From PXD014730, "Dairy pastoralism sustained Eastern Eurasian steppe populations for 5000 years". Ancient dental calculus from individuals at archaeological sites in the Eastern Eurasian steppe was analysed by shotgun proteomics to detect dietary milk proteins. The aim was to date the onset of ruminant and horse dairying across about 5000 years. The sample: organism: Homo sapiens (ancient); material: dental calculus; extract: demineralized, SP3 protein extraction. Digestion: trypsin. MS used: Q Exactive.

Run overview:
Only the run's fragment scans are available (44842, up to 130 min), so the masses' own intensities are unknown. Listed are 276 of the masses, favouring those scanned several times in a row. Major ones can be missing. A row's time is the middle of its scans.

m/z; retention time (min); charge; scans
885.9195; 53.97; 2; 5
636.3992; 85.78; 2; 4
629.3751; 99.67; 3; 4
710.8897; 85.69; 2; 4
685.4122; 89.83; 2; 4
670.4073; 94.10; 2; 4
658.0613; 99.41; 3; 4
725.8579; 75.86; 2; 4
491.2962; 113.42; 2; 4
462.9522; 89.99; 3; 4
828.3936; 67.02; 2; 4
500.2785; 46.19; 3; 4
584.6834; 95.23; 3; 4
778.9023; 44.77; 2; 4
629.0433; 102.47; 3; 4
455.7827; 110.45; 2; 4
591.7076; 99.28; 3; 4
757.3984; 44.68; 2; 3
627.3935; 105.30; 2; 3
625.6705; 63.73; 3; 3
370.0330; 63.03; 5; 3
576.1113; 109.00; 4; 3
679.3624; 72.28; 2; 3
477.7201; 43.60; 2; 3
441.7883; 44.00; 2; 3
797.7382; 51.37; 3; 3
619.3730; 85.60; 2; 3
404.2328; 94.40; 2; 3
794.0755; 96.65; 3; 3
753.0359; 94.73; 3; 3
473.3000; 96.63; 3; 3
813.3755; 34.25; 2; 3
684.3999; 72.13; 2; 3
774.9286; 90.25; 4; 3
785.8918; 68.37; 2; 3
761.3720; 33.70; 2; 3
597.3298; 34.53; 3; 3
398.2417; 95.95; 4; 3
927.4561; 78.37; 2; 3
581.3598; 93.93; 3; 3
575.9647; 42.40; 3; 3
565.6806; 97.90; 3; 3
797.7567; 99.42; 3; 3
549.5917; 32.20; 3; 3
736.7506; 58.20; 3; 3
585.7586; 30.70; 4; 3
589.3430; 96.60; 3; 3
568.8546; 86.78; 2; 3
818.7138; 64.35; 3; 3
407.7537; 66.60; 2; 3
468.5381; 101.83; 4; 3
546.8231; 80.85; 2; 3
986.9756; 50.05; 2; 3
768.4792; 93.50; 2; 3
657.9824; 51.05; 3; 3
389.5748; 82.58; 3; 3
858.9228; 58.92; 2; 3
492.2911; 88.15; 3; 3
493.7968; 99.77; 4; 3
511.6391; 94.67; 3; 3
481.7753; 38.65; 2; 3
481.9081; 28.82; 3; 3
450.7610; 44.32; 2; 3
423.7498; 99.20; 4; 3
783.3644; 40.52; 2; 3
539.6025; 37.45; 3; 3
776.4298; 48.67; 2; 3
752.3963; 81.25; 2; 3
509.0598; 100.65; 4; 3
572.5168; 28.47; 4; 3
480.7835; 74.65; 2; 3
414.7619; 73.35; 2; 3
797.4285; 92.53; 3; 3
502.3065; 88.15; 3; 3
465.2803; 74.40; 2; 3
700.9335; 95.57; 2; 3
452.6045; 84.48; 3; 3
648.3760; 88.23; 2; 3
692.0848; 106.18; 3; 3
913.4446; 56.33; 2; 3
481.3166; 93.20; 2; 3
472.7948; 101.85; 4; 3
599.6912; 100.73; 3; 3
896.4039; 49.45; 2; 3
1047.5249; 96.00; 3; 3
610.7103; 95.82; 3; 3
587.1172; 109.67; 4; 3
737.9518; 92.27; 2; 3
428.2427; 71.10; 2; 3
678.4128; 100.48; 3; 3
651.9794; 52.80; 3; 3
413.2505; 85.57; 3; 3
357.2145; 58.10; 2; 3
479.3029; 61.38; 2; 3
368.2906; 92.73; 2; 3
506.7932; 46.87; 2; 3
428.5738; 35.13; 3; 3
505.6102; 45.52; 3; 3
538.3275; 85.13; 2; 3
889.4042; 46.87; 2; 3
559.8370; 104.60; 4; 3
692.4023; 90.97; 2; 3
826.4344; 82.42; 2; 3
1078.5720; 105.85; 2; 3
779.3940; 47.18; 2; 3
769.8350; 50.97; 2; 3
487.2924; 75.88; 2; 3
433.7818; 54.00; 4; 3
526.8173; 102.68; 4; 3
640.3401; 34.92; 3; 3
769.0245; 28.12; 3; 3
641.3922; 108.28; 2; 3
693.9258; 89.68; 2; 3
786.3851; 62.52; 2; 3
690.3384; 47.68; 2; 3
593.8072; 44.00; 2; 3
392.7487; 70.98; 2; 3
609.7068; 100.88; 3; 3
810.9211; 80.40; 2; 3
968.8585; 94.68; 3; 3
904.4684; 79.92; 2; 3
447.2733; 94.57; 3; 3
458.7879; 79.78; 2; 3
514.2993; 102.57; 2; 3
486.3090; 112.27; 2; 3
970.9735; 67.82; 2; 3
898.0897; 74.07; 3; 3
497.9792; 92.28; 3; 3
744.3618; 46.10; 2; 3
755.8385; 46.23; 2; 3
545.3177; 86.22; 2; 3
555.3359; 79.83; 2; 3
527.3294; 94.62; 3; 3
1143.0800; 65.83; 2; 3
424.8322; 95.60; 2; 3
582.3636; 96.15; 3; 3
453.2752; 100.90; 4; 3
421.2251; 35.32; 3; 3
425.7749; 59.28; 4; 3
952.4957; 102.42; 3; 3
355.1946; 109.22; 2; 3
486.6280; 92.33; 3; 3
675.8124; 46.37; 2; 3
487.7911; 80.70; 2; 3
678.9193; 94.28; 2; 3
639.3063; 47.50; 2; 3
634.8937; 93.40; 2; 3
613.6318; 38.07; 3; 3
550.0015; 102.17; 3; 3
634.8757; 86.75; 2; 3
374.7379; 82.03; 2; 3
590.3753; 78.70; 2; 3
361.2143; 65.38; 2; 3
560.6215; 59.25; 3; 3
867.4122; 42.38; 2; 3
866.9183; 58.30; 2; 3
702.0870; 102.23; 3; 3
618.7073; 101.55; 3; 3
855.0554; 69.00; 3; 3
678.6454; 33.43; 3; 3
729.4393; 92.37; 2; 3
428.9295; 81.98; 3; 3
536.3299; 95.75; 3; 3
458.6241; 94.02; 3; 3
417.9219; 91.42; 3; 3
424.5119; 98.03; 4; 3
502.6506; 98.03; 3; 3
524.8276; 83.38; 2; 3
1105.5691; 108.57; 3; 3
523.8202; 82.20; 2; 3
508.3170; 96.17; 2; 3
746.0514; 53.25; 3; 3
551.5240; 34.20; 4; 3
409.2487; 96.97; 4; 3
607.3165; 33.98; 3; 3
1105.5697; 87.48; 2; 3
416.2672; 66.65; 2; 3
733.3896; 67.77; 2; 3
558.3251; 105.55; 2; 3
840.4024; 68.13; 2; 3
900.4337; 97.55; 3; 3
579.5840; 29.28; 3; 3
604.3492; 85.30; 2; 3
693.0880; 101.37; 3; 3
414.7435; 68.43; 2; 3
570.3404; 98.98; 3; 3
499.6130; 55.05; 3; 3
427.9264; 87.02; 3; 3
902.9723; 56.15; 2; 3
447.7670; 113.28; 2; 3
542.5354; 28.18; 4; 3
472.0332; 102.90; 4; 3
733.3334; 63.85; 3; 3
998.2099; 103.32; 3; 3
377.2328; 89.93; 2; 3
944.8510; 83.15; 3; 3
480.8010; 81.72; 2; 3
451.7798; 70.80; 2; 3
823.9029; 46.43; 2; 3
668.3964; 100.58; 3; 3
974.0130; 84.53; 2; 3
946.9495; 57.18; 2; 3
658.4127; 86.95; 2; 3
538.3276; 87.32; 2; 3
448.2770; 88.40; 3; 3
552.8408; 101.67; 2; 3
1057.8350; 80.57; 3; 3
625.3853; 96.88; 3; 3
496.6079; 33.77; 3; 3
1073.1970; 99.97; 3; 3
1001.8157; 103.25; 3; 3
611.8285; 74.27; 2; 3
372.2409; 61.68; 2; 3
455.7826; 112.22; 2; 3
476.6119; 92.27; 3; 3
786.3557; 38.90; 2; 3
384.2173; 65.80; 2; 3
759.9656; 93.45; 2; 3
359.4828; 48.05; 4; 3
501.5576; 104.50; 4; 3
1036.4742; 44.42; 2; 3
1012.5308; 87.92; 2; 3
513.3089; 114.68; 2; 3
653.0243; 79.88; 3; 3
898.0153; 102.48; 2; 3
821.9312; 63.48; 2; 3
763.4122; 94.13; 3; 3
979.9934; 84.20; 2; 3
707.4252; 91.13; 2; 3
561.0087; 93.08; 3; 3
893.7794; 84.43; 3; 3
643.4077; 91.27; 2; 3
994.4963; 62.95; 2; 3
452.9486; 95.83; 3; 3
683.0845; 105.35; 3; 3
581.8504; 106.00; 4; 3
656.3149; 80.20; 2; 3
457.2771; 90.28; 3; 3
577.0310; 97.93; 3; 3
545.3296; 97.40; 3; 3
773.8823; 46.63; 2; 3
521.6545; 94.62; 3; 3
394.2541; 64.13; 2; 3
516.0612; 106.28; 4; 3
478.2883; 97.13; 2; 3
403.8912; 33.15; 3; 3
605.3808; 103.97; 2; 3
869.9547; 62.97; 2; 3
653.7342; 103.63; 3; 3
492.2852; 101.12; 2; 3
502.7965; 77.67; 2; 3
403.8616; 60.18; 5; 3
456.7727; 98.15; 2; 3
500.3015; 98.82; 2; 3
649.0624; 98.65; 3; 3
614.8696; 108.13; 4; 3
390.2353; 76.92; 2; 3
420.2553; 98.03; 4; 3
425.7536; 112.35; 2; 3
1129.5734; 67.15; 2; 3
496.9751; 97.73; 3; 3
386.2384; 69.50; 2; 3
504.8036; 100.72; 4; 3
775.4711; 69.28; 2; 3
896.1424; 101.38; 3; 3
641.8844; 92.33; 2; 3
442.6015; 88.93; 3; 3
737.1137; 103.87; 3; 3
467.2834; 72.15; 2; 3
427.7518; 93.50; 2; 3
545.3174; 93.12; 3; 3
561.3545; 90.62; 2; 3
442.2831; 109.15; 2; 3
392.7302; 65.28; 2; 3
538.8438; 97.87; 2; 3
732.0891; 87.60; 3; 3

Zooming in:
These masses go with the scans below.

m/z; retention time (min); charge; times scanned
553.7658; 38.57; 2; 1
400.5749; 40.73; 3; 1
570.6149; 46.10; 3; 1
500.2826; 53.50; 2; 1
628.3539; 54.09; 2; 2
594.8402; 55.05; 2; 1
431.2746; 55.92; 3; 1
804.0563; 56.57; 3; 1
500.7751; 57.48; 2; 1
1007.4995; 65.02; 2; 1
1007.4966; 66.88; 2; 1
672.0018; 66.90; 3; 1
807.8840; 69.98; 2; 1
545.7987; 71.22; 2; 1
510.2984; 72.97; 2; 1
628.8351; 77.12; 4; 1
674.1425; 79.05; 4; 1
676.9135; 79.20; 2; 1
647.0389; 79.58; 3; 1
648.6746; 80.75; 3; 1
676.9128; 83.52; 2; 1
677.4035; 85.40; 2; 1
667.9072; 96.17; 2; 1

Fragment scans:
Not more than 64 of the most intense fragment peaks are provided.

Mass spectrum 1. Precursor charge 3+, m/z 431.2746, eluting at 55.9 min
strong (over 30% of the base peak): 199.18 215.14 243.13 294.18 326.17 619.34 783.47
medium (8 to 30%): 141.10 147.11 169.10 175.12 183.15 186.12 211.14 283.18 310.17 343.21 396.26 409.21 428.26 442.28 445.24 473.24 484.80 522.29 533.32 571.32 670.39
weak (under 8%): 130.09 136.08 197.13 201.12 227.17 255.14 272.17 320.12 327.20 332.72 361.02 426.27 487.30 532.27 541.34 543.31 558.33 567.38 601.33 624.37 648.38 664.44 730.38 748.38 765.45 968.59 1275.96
Shortlist: not identified

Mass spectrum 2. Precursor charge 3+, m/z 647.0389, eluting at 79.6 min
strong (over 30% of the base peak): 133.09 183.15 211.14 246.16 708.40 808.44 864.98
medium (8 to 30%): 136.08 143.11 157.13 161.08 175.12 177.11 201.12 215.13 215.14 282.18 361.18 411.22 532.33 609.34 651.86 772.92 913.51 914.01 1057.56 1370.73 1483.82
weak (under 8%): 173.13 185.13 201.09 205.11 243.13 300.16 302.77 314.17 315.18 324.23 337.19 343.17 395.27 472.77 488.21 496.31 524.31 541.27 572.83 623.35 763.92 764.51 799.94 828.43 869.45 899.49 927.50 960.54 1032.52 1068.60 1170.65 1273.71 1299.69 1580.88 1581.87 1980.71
Shortlist:
#1 IPLAELGTTVVQSIRDAR: high
Annotation:
ion	m/z
y1	175.12
y2	246.16
y3	361.18
y8(2+)	472.77
y10(2+)	572.83
y11(2+)	623.35
y12(2+)	651.86
y13(2+)	708.40
y14(2+)	772.92
y15(2+)	808.44
y16(2+)	864.98
y17(2+)	913.51
y17(3+)	609.34
b2	211.14
b3	324.23
b4	395.27
b5	524.31
y3-H2O	343.17
y7-NH3	828.43
y8-NH3	927.50
y14-H2O(2+)	763.92
a2	183.15
a5	496.31
int(LA-CO)	157.13
int(TV-CO)	173.13
int(LA)	185.13
int(AE)	201.09
int(TV)	201.12
int(EL-CO)	215.14
int(EL)	243.13
int(PLA)	282.18
int(ELG)	300.16
int(LAE)	314.17
int(PLAE)	411.22
y17(2+) M+1	914.01

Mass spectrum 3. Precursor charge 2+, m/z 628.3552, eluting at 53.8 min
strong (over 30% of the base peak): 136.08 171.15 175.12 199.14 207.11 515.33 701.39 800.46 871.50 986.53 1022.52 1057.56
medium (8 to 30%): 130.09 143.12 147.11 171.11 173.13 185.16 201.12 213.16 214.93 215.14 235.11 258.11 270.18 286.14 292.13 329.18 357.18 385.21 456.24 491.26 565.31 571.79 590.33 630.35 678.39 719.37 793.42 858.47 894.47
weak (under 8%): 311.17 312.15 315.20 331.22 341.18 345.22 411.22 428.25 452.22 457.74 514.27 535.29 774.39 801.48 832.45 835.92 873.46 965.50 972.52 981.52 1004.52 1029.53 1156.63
Shortlist:
#1 VVADAAAEGLLAR: fairly high
Annotation:
ion	m/z
y1	175.12
y8	800.46
y9	871.50
y10	986.53
y11	1057.56
y12	1156.63
b2	199.14
b3	270.18
b4	385.21
b5	456.24
a2	171.15
a5	428.25
int(ADA)	258.11
int(VAD)	286.14
int(VADA)	357.18

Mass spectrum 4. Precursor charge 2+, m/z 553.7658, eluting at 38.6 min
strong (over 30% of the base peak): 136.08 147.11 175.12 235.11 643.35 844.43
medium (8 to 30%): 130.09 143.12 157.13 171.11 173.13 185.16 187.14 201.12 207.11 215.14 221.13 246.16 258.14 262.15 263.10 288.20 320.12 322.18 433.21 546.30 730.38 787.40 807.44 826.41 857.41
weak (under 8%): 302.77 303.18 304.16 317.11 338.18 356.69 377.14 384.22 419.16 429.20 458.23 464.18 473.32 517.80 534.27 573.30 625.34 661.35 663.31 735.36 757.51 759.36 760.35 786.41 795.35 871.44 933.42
Shortlist:
#1 DFGGSPIGNSR: high
Annotation:
ion	m/z
y1	175.12
y2	262.15
y4	433.21
y5	546.30
y6	643.35
y6(2+)	322.18
y7	730.38
y8	787.40
y9	844.43
b2	263.10
b3	320.12
b4	377.14
b5	464.18
y6-H2O	625.34
y7-H2O(2+)	356.69
y9-H2O	826.41
a2	235.11
int(IG-CO)	143.12
int(IG)	171.11

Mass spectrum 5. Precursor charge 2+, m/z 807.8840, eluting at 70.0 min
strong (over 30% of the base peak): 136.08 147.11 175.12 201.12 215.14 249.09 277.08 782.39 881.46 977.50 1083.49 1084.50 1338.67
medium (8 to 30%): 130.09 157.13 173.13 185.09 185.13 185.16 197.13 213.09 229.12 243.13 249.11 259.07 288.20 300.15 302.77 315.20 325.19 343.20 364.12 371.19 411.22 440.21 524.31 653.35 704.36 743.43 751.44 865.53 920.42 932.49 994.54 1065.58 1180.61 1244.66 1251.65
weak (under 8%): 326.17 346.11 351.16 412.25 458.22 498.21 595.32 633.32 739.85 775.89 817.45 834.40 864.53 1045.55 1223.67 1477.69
Shortlist:
#1 M(+15.99)ESADALVEELYTK: high
Annotation:
ion	m/z
y1	147.11
y3	411.22
y4	524.31
y5	653.35
y6	782.39
y7	881.46
y8	994.54
y9	1065.58
y10	1180.61
y11	1251.65
y12	1338.67
b2	277.08
b3	364.12
y1-NH3	130.09
y8-NH3	977.50
b2-CH4SO	213.09
b2-H2O	259.07
b3-H2O	346.11
a2	249.09
int(AL-CO)	157.13
int(AL)	185.13
int(VE-CO)	201.12
int(EL-CO)	215.14
int(VE)	229.12
int(EL)	243.13
int(DAL)	300.15
int(ADAL)	371.19
imm. Y	136.08

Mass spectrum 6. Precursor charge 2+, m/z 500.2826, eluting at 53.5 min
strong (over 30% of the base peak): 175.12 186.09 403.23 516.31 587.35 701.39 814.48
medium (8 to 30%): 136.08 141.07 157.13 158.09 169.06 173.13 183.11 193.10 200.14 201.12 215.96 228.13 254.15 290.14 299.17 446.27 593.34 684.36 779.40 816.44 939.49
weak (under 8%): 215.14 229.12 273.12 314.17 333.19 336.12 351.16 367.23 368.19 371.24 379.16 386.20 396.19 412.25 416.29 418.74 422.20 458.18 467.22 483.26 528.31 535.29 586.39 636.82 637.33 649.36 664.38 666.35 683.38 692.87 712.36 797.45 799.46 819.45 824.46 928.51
Shortlist:
#1 ANINALLDR: high
Annotation:
ion	m/z
y1	175.12
y2	290.14
y3	403.23
y4	516.31
y5	587.35
y6	701.39
y7	814.48
y8	928.51
b2	186.09
b3	299.17
y2-NH3	273.12
y3-NH3	386.20
y6-H2O	683.38
y6-NH3	684.36
y7-NH3	797.45
b2-NH3	169.06
b4-NH3	396.19
b5-NH3	467.22
a2	158.09
int(NI-CO)	200.14
int(LD-CO)	201.12
int(NI)	228.13
int(LD)	229.12
int(INAL)	412.25

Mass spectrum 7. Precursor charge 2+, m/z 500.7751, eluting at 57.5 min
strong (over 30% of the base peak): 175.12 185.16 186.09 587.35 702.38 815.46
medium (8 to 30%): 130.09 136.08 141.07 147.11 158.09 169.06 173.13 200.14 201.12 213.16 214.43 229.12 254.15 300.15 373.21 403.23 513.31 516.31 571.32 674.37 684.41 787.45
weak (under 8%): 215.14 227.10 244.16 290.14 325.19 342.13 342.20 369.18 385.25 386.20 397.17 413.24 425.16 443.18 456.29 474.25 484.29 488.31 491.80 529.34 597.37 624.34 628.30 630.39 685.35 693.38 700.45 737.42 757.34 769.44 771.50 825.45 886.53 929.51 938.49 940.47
Relative to scan 6, the neutral mass is about 0.99 Da heavier. Shared peaks include that scan's b2, y1, y2, y3, y4 and y5. Shifted by that mass: scan 6's y6 to 702.38, y7 to 815.46, y8 to 929.51.
Shortlist:
#1 ANIN(+0.98)ALLDR: high
Annotation:
ion	m/z
y1	175.12
y2	290.14
y3	403.23
y4	516.31
y5	587.35
y6	702.38
y7	815.46
y8	929.51
b2	186.09
y3-NH3	386.20
y6-NH3	685.35
b2-NH3	169.06
b4-NH3	397.17
a2	158.09
int(IN(+0.98)-CO)	201.12
int(IN(+0.98))	229.12
int(IN(+0.98)A)	300.15
int(LLD)	342.20
int(IN(+0.98)AL)	413.24

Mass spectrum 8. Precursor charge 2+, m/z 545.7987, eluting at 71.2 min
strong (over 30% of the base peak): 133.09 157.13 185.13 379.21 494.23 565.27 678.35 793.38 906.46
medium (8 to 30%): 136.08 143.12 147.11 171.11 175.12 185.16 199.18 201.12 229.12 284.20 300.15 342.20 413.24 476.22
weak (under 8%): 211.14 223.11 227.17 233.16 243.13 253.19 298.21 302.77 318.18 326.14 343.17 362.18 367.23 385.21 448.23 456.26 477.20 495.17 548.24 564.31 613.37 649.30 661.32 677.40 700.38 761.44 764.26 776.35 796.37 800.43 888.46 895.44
Shortlist:
#1 ALLDLADRFG: high
Annotation:
ion	m/z
y2	223.11
y3	379.21
y4	494.23
y5	565.27
y6	678.35
y7	793.38
y8	906.46
b2	185.13
b3	298.21
b4	413.24
y3-NH3	362.18
y4-H2O	476.22
y4-NH3	477.20
y5-NH3	548.24
y6-NH3	661.32
y7-NH3	776.35
y8-H2O	888.46
a2	157.13
int(LL-CO)	199.18
int(LD-CO)	201.12
int(LL)	227.17
int(LD)	229.12
int(DLA)	300.15
int(LLD)	342.20
int(ADR)	343.17
int(LADR)	456.26

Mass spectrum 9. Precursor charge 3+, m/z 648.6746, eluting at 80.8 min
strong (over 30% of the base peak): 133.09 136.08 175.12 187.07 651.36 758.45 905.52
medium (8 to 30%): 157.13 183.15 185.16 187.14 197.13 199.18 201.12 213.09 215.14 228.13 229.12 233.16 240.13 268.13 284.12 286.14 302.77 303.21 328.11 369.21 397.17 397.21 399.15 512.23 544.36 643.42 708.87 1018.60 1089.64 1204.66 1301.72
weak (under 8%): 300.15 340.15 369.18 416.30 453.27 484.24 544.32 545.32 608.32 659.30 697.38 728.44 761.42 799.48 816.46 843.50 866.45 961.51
Shortlist:
#1 EGIDIDPDAIFDVQIKR: high
Annotation:
ion	m/z
y1	175.12
y2	303.21
y3	416.30
y4	544.36
y5	643.42
y6	758.45
y7	905.52
y7(2+)	453.27
y8	1018.60
y9	1089.64
y9(2+)	545.32
y10	1204.66
y11	1301.72
y11(2+)	651.36
y12(2+)	708.87
b2	187.07
b3	300.15
b4-H2O	397.17
int(ID-CO)	201.12
int(DP)	213.09
int(VQ)	228.13
int(ID)	229.12
int(PDA)	284.12
int(GID)	286.14
int(DPD)	328.11
int(PDAI)	397.21
int(DPDA)	399.15
int(PDAIFD)	659.30

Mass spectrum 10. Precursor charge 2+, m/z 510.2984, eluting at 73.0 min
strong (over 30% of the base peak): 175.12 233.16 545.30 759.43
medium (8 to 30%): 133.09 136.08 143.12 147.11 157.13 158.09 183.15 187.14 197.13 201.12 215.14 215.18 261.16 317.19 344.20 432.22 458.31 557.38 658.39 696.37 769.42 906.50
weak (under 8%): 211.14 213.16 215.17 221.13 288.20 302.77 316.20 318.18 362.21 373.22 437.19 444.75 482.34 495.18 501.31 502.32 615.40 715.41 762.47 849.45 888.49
Shortlist:
#1 LFTLLN(+0.98)AAR: high
Annotation:
ion	m/z
y1	175.12
y3	317.19
y4	432.22
y5	545.30
y6	658.39
y7	759.43
y8	906.50
b2	261.16
b3	362.21
y1-NH3	158.09
y8-H2O	888.49
y8-H2O(2+)	444.75
b3-H2O	344.20
a2	233.16
int(TL-CO)	187.14
int(TL-H2O)	197.13
int(TL)	215.14

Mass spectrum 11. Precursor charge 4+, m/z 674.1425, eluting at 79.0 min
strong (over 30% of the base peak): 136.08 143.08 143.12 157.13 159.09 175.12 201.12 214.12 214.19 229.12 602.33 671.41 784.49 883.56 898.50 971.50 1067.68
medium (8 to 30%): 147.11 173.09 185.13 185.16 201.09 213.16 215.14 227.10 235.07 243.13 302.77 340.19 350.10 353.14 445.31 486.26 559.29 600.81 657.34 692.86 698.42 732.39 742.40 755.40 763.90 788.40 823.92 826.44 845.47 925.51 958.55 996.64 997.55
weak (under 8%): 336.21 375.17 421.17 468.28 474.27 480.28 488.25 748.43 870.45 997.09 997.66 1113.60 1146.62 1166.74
Shortlist:
#1 AAALNM(+15.99)IPTKTGAAQAVALVLPELKGK via the M+1 peak: medium
#2 AAALNMIP(+15.99)TKTGAAQAVALVLPELKGK via the M+1 peak: very low
Annotation under the best match:
ion	m/z
y1	147.11
y4	445.31
y6	671.41
y6(2+)	336.21
y7	784.49
y8	883.56
y9	996.64
y10	1067.68
y11	1166.74
b2	143.08
b3	214.12
b16(2+)	763.90
int(LPE)	340.19
int(LNM(+15.99))	375.17
int(PELK)	468.28
int(LNM(+15.99)I)	488.25

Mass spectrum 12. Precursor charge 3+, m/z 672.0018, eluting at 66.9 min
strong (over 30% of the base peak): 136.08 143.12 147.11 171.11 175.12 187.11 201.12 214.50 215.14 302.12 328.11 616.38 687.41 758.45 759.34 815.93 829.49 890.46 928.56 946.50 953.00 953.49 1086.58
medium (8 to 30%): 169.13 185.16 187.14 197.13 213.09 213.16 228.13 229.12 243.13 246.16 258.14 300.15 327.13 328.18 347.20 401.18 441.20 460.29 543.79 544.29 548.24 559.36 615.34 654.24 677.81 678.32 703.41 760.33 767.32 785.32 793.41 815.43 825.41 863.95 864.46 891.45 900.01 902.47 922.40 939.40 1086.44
Shortlist:
#1 ETNPDDLPGMVAASGVLTAR: fairly high
Annotation:
ion	m/z
y1	175.12
y2	246.16
y3	347.20
y4	460.29
y5	559.36
y6	616.38
y7	703.41
y13(2+)	615.34
b7	785.32
b9	939.40
b2-H2O	213.09
b3-H2O	327.13
b3-NH3	328.11
b6-H2O	654.24
b7-H2O	767.32
int(PDDL)	441.20

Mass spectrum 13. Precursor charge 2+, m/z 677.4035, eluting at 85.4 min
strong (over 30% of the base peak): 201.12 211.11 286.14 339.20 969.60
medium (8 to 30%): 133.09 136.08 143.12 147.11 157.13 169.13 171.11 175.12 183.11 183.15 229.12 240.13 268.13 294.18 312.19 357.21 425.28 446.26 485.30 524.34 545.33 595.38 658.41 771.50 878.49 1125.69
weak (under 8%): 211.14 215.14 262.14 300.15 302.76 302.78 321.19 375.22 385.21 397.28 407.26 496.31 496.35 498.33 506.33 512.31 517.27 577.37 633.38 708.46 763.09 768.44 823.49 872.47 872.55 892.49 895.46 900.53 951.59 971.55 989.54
Shortlist:
#1 Q(+0.98)VGVPTILVALN(+0.98)K: high
Annotation:
ion	m/z
y1	147.11
y2	262.14
y3	375.22
y4	446.26
y5	545.33
y6	658.41
y7	771.50
y8	872.55
y9	969.60
y9(2+)	485.30
y11	1125.69
b2	229.12
b3	286.14
b4	385.21
y3-H2O	357.21
y9-H2O	951.59
b2-H2O	211.11
b3-H2O	268.13
a2	201.12
int(VA-CO)	143.12
int(VA)	171.11
int(TI)	215.14
int(PTI-H2O)	294.18
int(ALN(+0.98))	300.15
int(PTI)	312.19
int(ILVA)	397.28
int(PTIL)	425.28
int(PTILV)	524.34
int(PTILVA)	595.38

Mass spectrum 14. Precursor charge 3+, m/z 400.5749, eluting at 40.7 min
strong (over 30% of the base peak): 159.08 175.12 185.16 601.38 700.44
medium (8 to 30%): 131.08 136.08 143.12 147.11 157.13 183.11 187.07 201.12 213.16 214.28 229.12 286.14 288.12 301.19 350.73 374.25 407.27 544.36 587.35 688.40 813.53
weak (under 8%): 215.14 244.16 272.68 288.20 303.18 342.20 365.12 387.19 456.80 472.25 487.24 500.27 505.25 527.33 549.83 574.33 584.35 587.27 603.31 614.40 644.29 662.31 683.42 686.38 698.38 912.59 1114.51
Shortlist:
#1 TGEVLVGGIAKR: high
Annotation:
ion	m/z
y1	175.12
y3	374.25
y5	544.36
y5(2+)	272.68
y6	601.38
y6(2+)	301.19
y7	700.44
y7(2+)	350.73
y8	813.53
y8(2+)	407.27
y9	912.59
y9(2+)	456.80
y11(2+)	549.83
b2	159.08
b3	288.12
b4	387.19
b5	500.27
y5-NH3	527.33
y6-NH3	584.35
y7-NH3	683.42
a2	131.08
int(VL-CO)	185.16
int(GE)	187.07
int(EV-CO)	201.12
int(VL)	213.16
int(EV)	229.12
int(GEV)	286.14
int(EVL)	342.20

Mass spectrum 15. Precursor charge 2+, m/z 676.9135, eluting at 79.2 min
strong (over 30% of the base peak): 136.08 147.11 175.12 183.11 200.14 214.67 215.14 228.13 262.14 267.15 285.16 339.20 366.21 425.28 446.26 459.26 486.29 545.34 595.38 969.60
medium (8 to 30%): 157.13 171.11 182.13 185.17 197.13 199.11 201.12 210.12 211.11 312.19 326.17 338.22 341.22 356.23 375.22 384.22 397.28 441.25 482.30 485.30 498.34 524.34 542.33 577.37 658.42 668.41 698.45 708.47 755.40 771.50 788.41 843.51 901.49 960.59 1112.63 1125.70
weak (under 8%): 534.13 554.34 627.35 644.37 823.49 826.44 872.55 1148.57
Against scan 13, the neutral mass is about 0.98 Da lighter. The peaks in common include that scan's y3, y4, y6, y7, y8, y9, y9(2+) and y11. Shifted by that mass: scan 13's b2 to 228.13, b3 to 285.16, b4 to 384.22.
Shortlist:
#1 QVGVPTILVALN(+0.98)K: high
Annotation:
ion	m/z
y1	147.11
y2	262.14
y3	375.22
y4	446.26
y6	658.42
y7	771.50
y8	872.55
y9	969.60
y9(2+)	485.30
y11	1125.70
b2	228.13
b3	285.16
b4	384.22
y11-H2O(2+)	554.34
b2-H2O	210.12
b2-NH3	211.11
b3-H2O	267.15
b4-H2O	366.21
b10-H2O	960.59
a2	200.14
a4	356.23
int(VA)	171.11
int(VP)	197.13
int(PT)	199.11
int(TI)	215.14
int(PTI)	312.19
int(ILVA)	397.28
int(PTIL)	425.28
int(PTILV)	524.34
int(PTILVA)	595.38

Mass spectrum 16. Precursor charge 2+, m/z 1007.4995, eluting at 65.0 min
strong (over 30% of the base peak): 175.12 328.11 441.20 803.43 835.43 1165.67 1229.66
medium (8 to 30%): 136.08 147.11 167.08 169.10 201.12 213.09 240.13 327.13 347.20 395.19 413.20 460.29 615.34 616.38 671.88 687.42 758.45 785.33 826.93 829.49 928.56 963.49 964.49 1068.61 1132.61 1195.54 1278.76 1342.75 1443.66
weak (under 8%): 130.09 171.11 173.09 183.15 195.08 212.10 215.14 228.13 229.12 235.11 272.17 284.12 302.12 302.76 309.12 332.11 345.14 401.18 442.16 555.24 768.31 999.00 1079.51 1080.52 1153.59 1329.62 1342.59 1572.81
Same neutral mass as scan 12, in a different charge state, but 2 min earlier. Recurring here: that scan's b7, y1, y3, y4, y6 and y13(2+).
Shortlist:
#1 ETNPDDLPGMVAASGVLTAR: fairly high
Annotation:
ion	m/z
y1	175.12
y3	347.20
y4	460.29
y6	616.38
y12	1132.61
y13	1229.66
y13(2+)	615.34
y14	1342.75
y14(2+)	671.88
y16	1572.81
y17(2+)	835.43
b3	345.14
b7	785.33
b2-H2O	213.09
b3-H2O	327.13
b3-NH3	328.11
b7-NH3	768.31
int(VA)	171.11
int(TA)	173.09
int(DL-CO)	201.12
int(NP)	212.10
int(LT)	215.14
int(DL)	229.12
int(PDDL)	441.20
int(NPDD)	442.16

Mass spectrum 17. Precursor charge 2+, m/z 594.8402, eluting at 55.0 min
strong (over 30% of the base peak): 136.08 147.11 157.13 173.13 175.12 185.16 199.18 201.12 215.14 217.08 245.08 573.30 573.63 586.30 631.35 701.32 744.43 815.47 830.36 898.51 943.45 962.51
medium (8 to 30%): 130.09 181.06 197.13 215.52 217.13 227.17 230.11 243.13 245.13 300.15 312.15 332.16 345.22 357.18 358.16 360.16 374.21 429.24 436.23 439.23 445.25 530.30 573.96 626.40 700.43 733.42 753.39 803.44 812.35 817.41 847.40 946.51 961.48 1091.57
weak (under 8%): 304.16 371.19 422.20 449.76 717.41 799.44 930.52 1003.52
Shortlist:
#1 LLM(+15.99)ALTGQGIR: high
Annotation:
ion	m/z
y1	175.12
y3	345.22
y5	530.30
y6	631.35
y7	744.43
y8	815.47
y9	962.51
b2	227.17
b3	374.21
b4	445.25
y9-CH4SO	898.51
a2	199.18
int(LM(+15.99)A)	332.16

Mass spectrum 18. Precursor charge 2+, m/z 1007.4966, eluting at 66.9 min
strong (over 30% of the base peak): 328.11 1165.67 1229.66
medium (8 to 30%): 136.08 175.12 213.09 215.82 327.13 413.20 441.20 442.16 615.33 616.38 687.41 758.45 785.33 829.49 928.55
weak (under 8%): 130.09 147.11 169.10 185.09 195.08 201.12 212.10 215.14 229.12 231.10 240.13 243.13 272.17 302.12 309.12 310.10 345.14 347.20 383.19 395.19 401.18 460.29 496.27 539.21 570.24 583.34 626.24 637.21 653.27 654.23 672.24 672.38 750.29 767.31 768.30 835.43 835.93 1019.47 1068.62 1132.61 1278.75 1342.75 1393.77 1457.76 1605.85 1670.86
Same neutral mass as scan 12, in a different charge state and at about the same time. Recurring here: scan 12's b7, y1, y3, y4, y6 and y13(2+).
Shortlist:
#1 ETNPDDLPGMVAASGVLTAR: high
Annotation:
ion	m/z
y1	175.12
y3	347.20
y4	460.29
y6	616.38
y12	1132.61
y13	1229.66
y13(2+)	615.33
y14	1342.75
y15	1457.76
y17(2+)	835.43
b2	231.10
b3	345.14
b6	672.24
b7	785.33
b2-H2O	213.09
b3-H2O	327.13
b3-NH3	328.11
b5-H2O	539.21
b6-H2O	654.23
b7-H2O	767.31
b7-NH3	768.30
int(DL-CO)	201.12
int(NP)	212.10
int(LT)	215.14
int(DL)	229.12
int(DLPG)	383.19
int(PDDL)	441.20
int(NPDD)	442.16
y17(2+) M+1	835.93

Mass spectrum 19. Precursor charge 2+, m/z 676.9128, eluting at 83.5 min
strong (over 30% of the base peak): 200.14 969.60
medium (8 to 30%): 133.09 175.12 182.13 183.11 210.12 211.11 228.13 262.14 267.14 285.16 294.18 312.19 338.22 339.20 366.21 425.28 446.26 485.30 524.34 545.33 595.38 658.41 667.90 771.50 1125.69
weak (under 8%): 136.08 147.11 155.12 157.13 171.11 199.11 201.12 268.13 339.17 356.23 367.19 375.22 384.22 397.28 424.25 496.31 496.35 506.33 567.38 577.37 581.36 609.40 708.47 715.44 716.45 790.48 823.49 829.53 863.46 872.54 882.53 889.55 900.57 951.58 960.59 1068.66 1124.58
Same precursor as scan 15, but 4 min later. Recurring here: that scan's y3, y4, y6, y7, y8, y9, y9(2+) and y11.
Shortlist:
#1 QVGVPTILVALN(+0.98)K: high
Annotation:
ion	m/z
y1	147.11
y2	262.14
y3	375.22
y4	446.26
y5	545.33
y6	658.41
y7	771.50
y8	872.54
y9	969.60
y9(2+)	485.30
y10	1068.66
y11	1125.69
b2	228.13
b3	285.16
b4	384.22
y9-H2O	951.58
b2-H2O	210.12
b2-NH3	211.11
b3-H2O	267.14
b3-NH3	268.13
b4-H2O	366.21
b4-NH3	367.19
b8-H2O	790.48
b9-H2O	889.55
b10-H2O	960.59
a2	200.14
a4	356.23
parent-H2O(2+)	667.90
int(VA)	171.11
int(PT)	199.11
int(PTI-H2O)	294.18
int(PTI)	312.19
int(ILVA)	397.28
int(PTIL)	425.28
int(PTILV)	524.34
int(PTILVA)	595.38

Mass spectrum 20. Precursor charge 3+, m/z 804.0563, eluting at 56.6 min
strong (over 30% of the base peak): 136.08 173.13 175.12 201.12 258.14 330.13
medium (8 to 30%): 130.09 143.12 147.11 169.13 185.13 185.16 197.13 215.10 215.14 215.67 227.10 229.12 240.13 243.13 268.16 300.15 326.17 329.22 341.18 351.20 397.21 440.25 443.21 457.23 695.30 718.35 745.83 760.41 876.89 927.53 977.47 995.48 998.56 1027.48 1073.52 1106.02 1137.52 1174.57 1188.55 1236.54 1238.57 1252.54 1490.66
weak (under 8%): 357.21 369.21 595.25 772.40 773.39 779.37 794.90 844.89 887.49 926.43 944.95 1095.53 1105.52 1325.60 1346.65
Shortlist:
#1 SLGVTTVYVTHDQTEALTM(+15.99)GDR: high
Annotation:
ion	m/z
y1	175.12
y5	595.25
y7	779.37
y10	1137.52
y11	1252.54
y12(2+)	695.30
y13	1490.66
y13(2+)	745.83
y15(2+)	876.89
y16(2+)	926.43
y18(2+)	1027.48
y20(2+)	1105.52
b2	201.12
b3	258.14
b4	357.21
y10-CH4SO	1073.52
y11-CH4SO	1188.55
y12-CH4SO	1325.60
y15-CH4SO(2+)	844.89
y18-CH4SO(2+)	995.48
b3-H2O	240.13
b5-H2O	440.25
a2	173.13
a4	329.22
int(AL)	185.13
int(LT-H2O)	197.13
int(LT)	215.14
imm. Y	136.08
y20(2+) M+1	1106.02

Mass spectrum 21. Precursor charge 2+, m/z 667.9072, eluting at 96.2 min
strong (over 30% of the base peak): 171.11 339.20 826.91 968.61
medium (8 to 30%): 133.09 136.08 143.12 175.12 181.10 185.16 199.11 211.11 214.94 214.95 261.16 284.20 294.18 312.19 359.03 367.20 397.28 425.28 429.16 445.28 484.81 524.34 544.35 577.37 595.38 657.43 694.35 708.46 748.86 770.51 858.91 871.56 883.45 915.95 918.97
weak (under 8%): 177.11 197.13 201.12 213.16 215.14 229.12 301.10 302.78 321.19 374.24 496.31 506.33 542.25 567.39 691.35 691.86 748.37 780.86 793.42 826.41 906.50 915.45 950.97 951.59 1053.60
Shortlist:
#1 (-17.03)-QVGVPTILVALNK: high
Annotation:
ion	m/z
y2	261.16
y3	374.24
y4	445.28
y5	544.35
y6	657.43
y7	770.51
y8	871.56
y9	968.61
y9(2+)	484.81
b2	211.11
b4	367.20
y9-NH3	951.59
a4	339.20
int(LVA)	284.20
int(PTI-H2O)	294.18
int(PTI)	312.19
int(ILVA)	397.28
int(PTIL)	425.28
int(PTILV)	524.34
int(PTILVA)	595.38

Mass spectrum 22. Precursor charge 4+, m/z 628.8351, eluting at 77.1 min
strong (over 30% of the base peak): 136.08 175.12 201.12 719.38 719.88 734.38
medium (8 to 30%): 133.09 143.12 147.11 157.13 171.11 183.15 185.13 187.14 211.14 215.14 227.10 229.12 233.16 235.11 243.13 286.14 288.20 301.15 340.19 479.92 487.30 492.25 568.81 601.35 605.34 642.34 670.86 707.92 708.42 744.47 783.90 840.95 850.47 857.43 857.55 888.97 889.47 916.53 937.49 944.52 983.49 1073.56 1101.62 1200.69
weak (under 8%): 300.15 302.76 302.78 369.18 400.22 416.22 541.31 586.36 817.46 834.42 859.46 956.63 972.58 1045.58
Shortlist:
#1 SRFTLEPLEPGFGYTLGNSLRR via the M+2 peak: high
Annotation:
ion	m/z
y1	175.12
y8	916.53
y10(2+)	568.81
y11(2+)	642.34
y12(2+)	670.86
y13(2+)	719.38
y13(3+)	479.92
y14(2+)	783.90
y16(2+)	888.97
b4	492.25
b5	605.34
b6	734.38
b7(2+)	416.22
b8	944.52
b9	1073.56
int(LEP)	340.19
imm. Y	136.08
y13(2+) M+1	719.88
y16(2+) M+1	889.47

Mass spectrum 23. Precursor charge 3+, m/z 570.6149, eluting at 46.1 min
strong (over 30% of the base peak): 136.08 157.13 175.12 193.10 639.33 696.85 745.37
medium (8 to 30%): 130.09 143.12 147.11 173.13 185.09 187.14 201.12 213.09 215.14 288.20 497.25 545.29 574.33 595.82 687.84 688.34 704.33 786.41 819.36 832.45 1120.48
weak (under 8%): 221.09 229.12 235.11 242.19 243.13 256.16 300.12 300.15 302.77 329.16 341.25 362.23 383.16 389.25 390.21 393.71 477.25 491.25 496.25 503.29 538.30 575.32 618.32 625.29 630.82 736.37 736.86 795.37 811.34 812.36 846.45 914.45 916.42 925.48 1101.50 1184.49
Shortlist: no reliable match

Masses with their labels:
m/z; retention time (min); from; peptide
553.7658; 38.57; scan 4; DFGGSPIGNSR
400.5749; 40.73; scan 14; TGEVLVGGIAKR
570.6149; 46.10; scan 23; not assigned
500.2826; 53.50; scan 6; ANINALLDR
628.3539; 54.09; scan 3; VVADAAAEGLLAR
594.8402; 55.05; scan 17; LLM(+15.99)ALTGQGIR
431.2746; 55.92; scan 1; not assigned
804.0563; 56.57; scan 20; SLGVTTVYVTHDQTEALTM(+15.99)GDR
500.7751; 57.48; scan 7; ANIN(+0.98)ALLDR
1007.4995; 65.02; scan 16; ETNPDDLPGMVAASGVLTAR
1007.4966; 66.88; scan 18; ETNPDDLPGMVAASGVLTAR
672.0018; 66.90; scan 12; ETNPDDLPGMVAASGVLTAR
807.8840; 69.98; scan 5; M(+15.99)ESADALVEELYTK
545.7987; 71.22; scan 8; ALLDLADRFG
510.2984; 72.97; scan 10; LFTLLN(+0.98)AAR
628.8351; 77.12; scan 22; SRFTLEPLEPGFGYTLGNSLRR via the M+2 peak
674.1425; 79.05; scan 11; AAALNM(+15.99)IPTKTGAAQAVALVLPELKGK via the M+1 peak (site uncertain)
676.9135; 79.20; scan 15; QVGVPTILVALN(+0.98)K
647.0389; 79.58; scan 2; IPLAELGTTVVQSIRDAR
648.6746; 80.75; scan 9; EGIDIDPDAIFDVQIKR
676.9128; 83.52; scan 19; QVGVPTILVALN(+0.98)K
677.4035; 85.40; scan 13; Q(+0.98)VGVPTILVALN(+0.98)K
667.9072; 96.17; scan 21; (-17.03)-QVGVPTILVALNK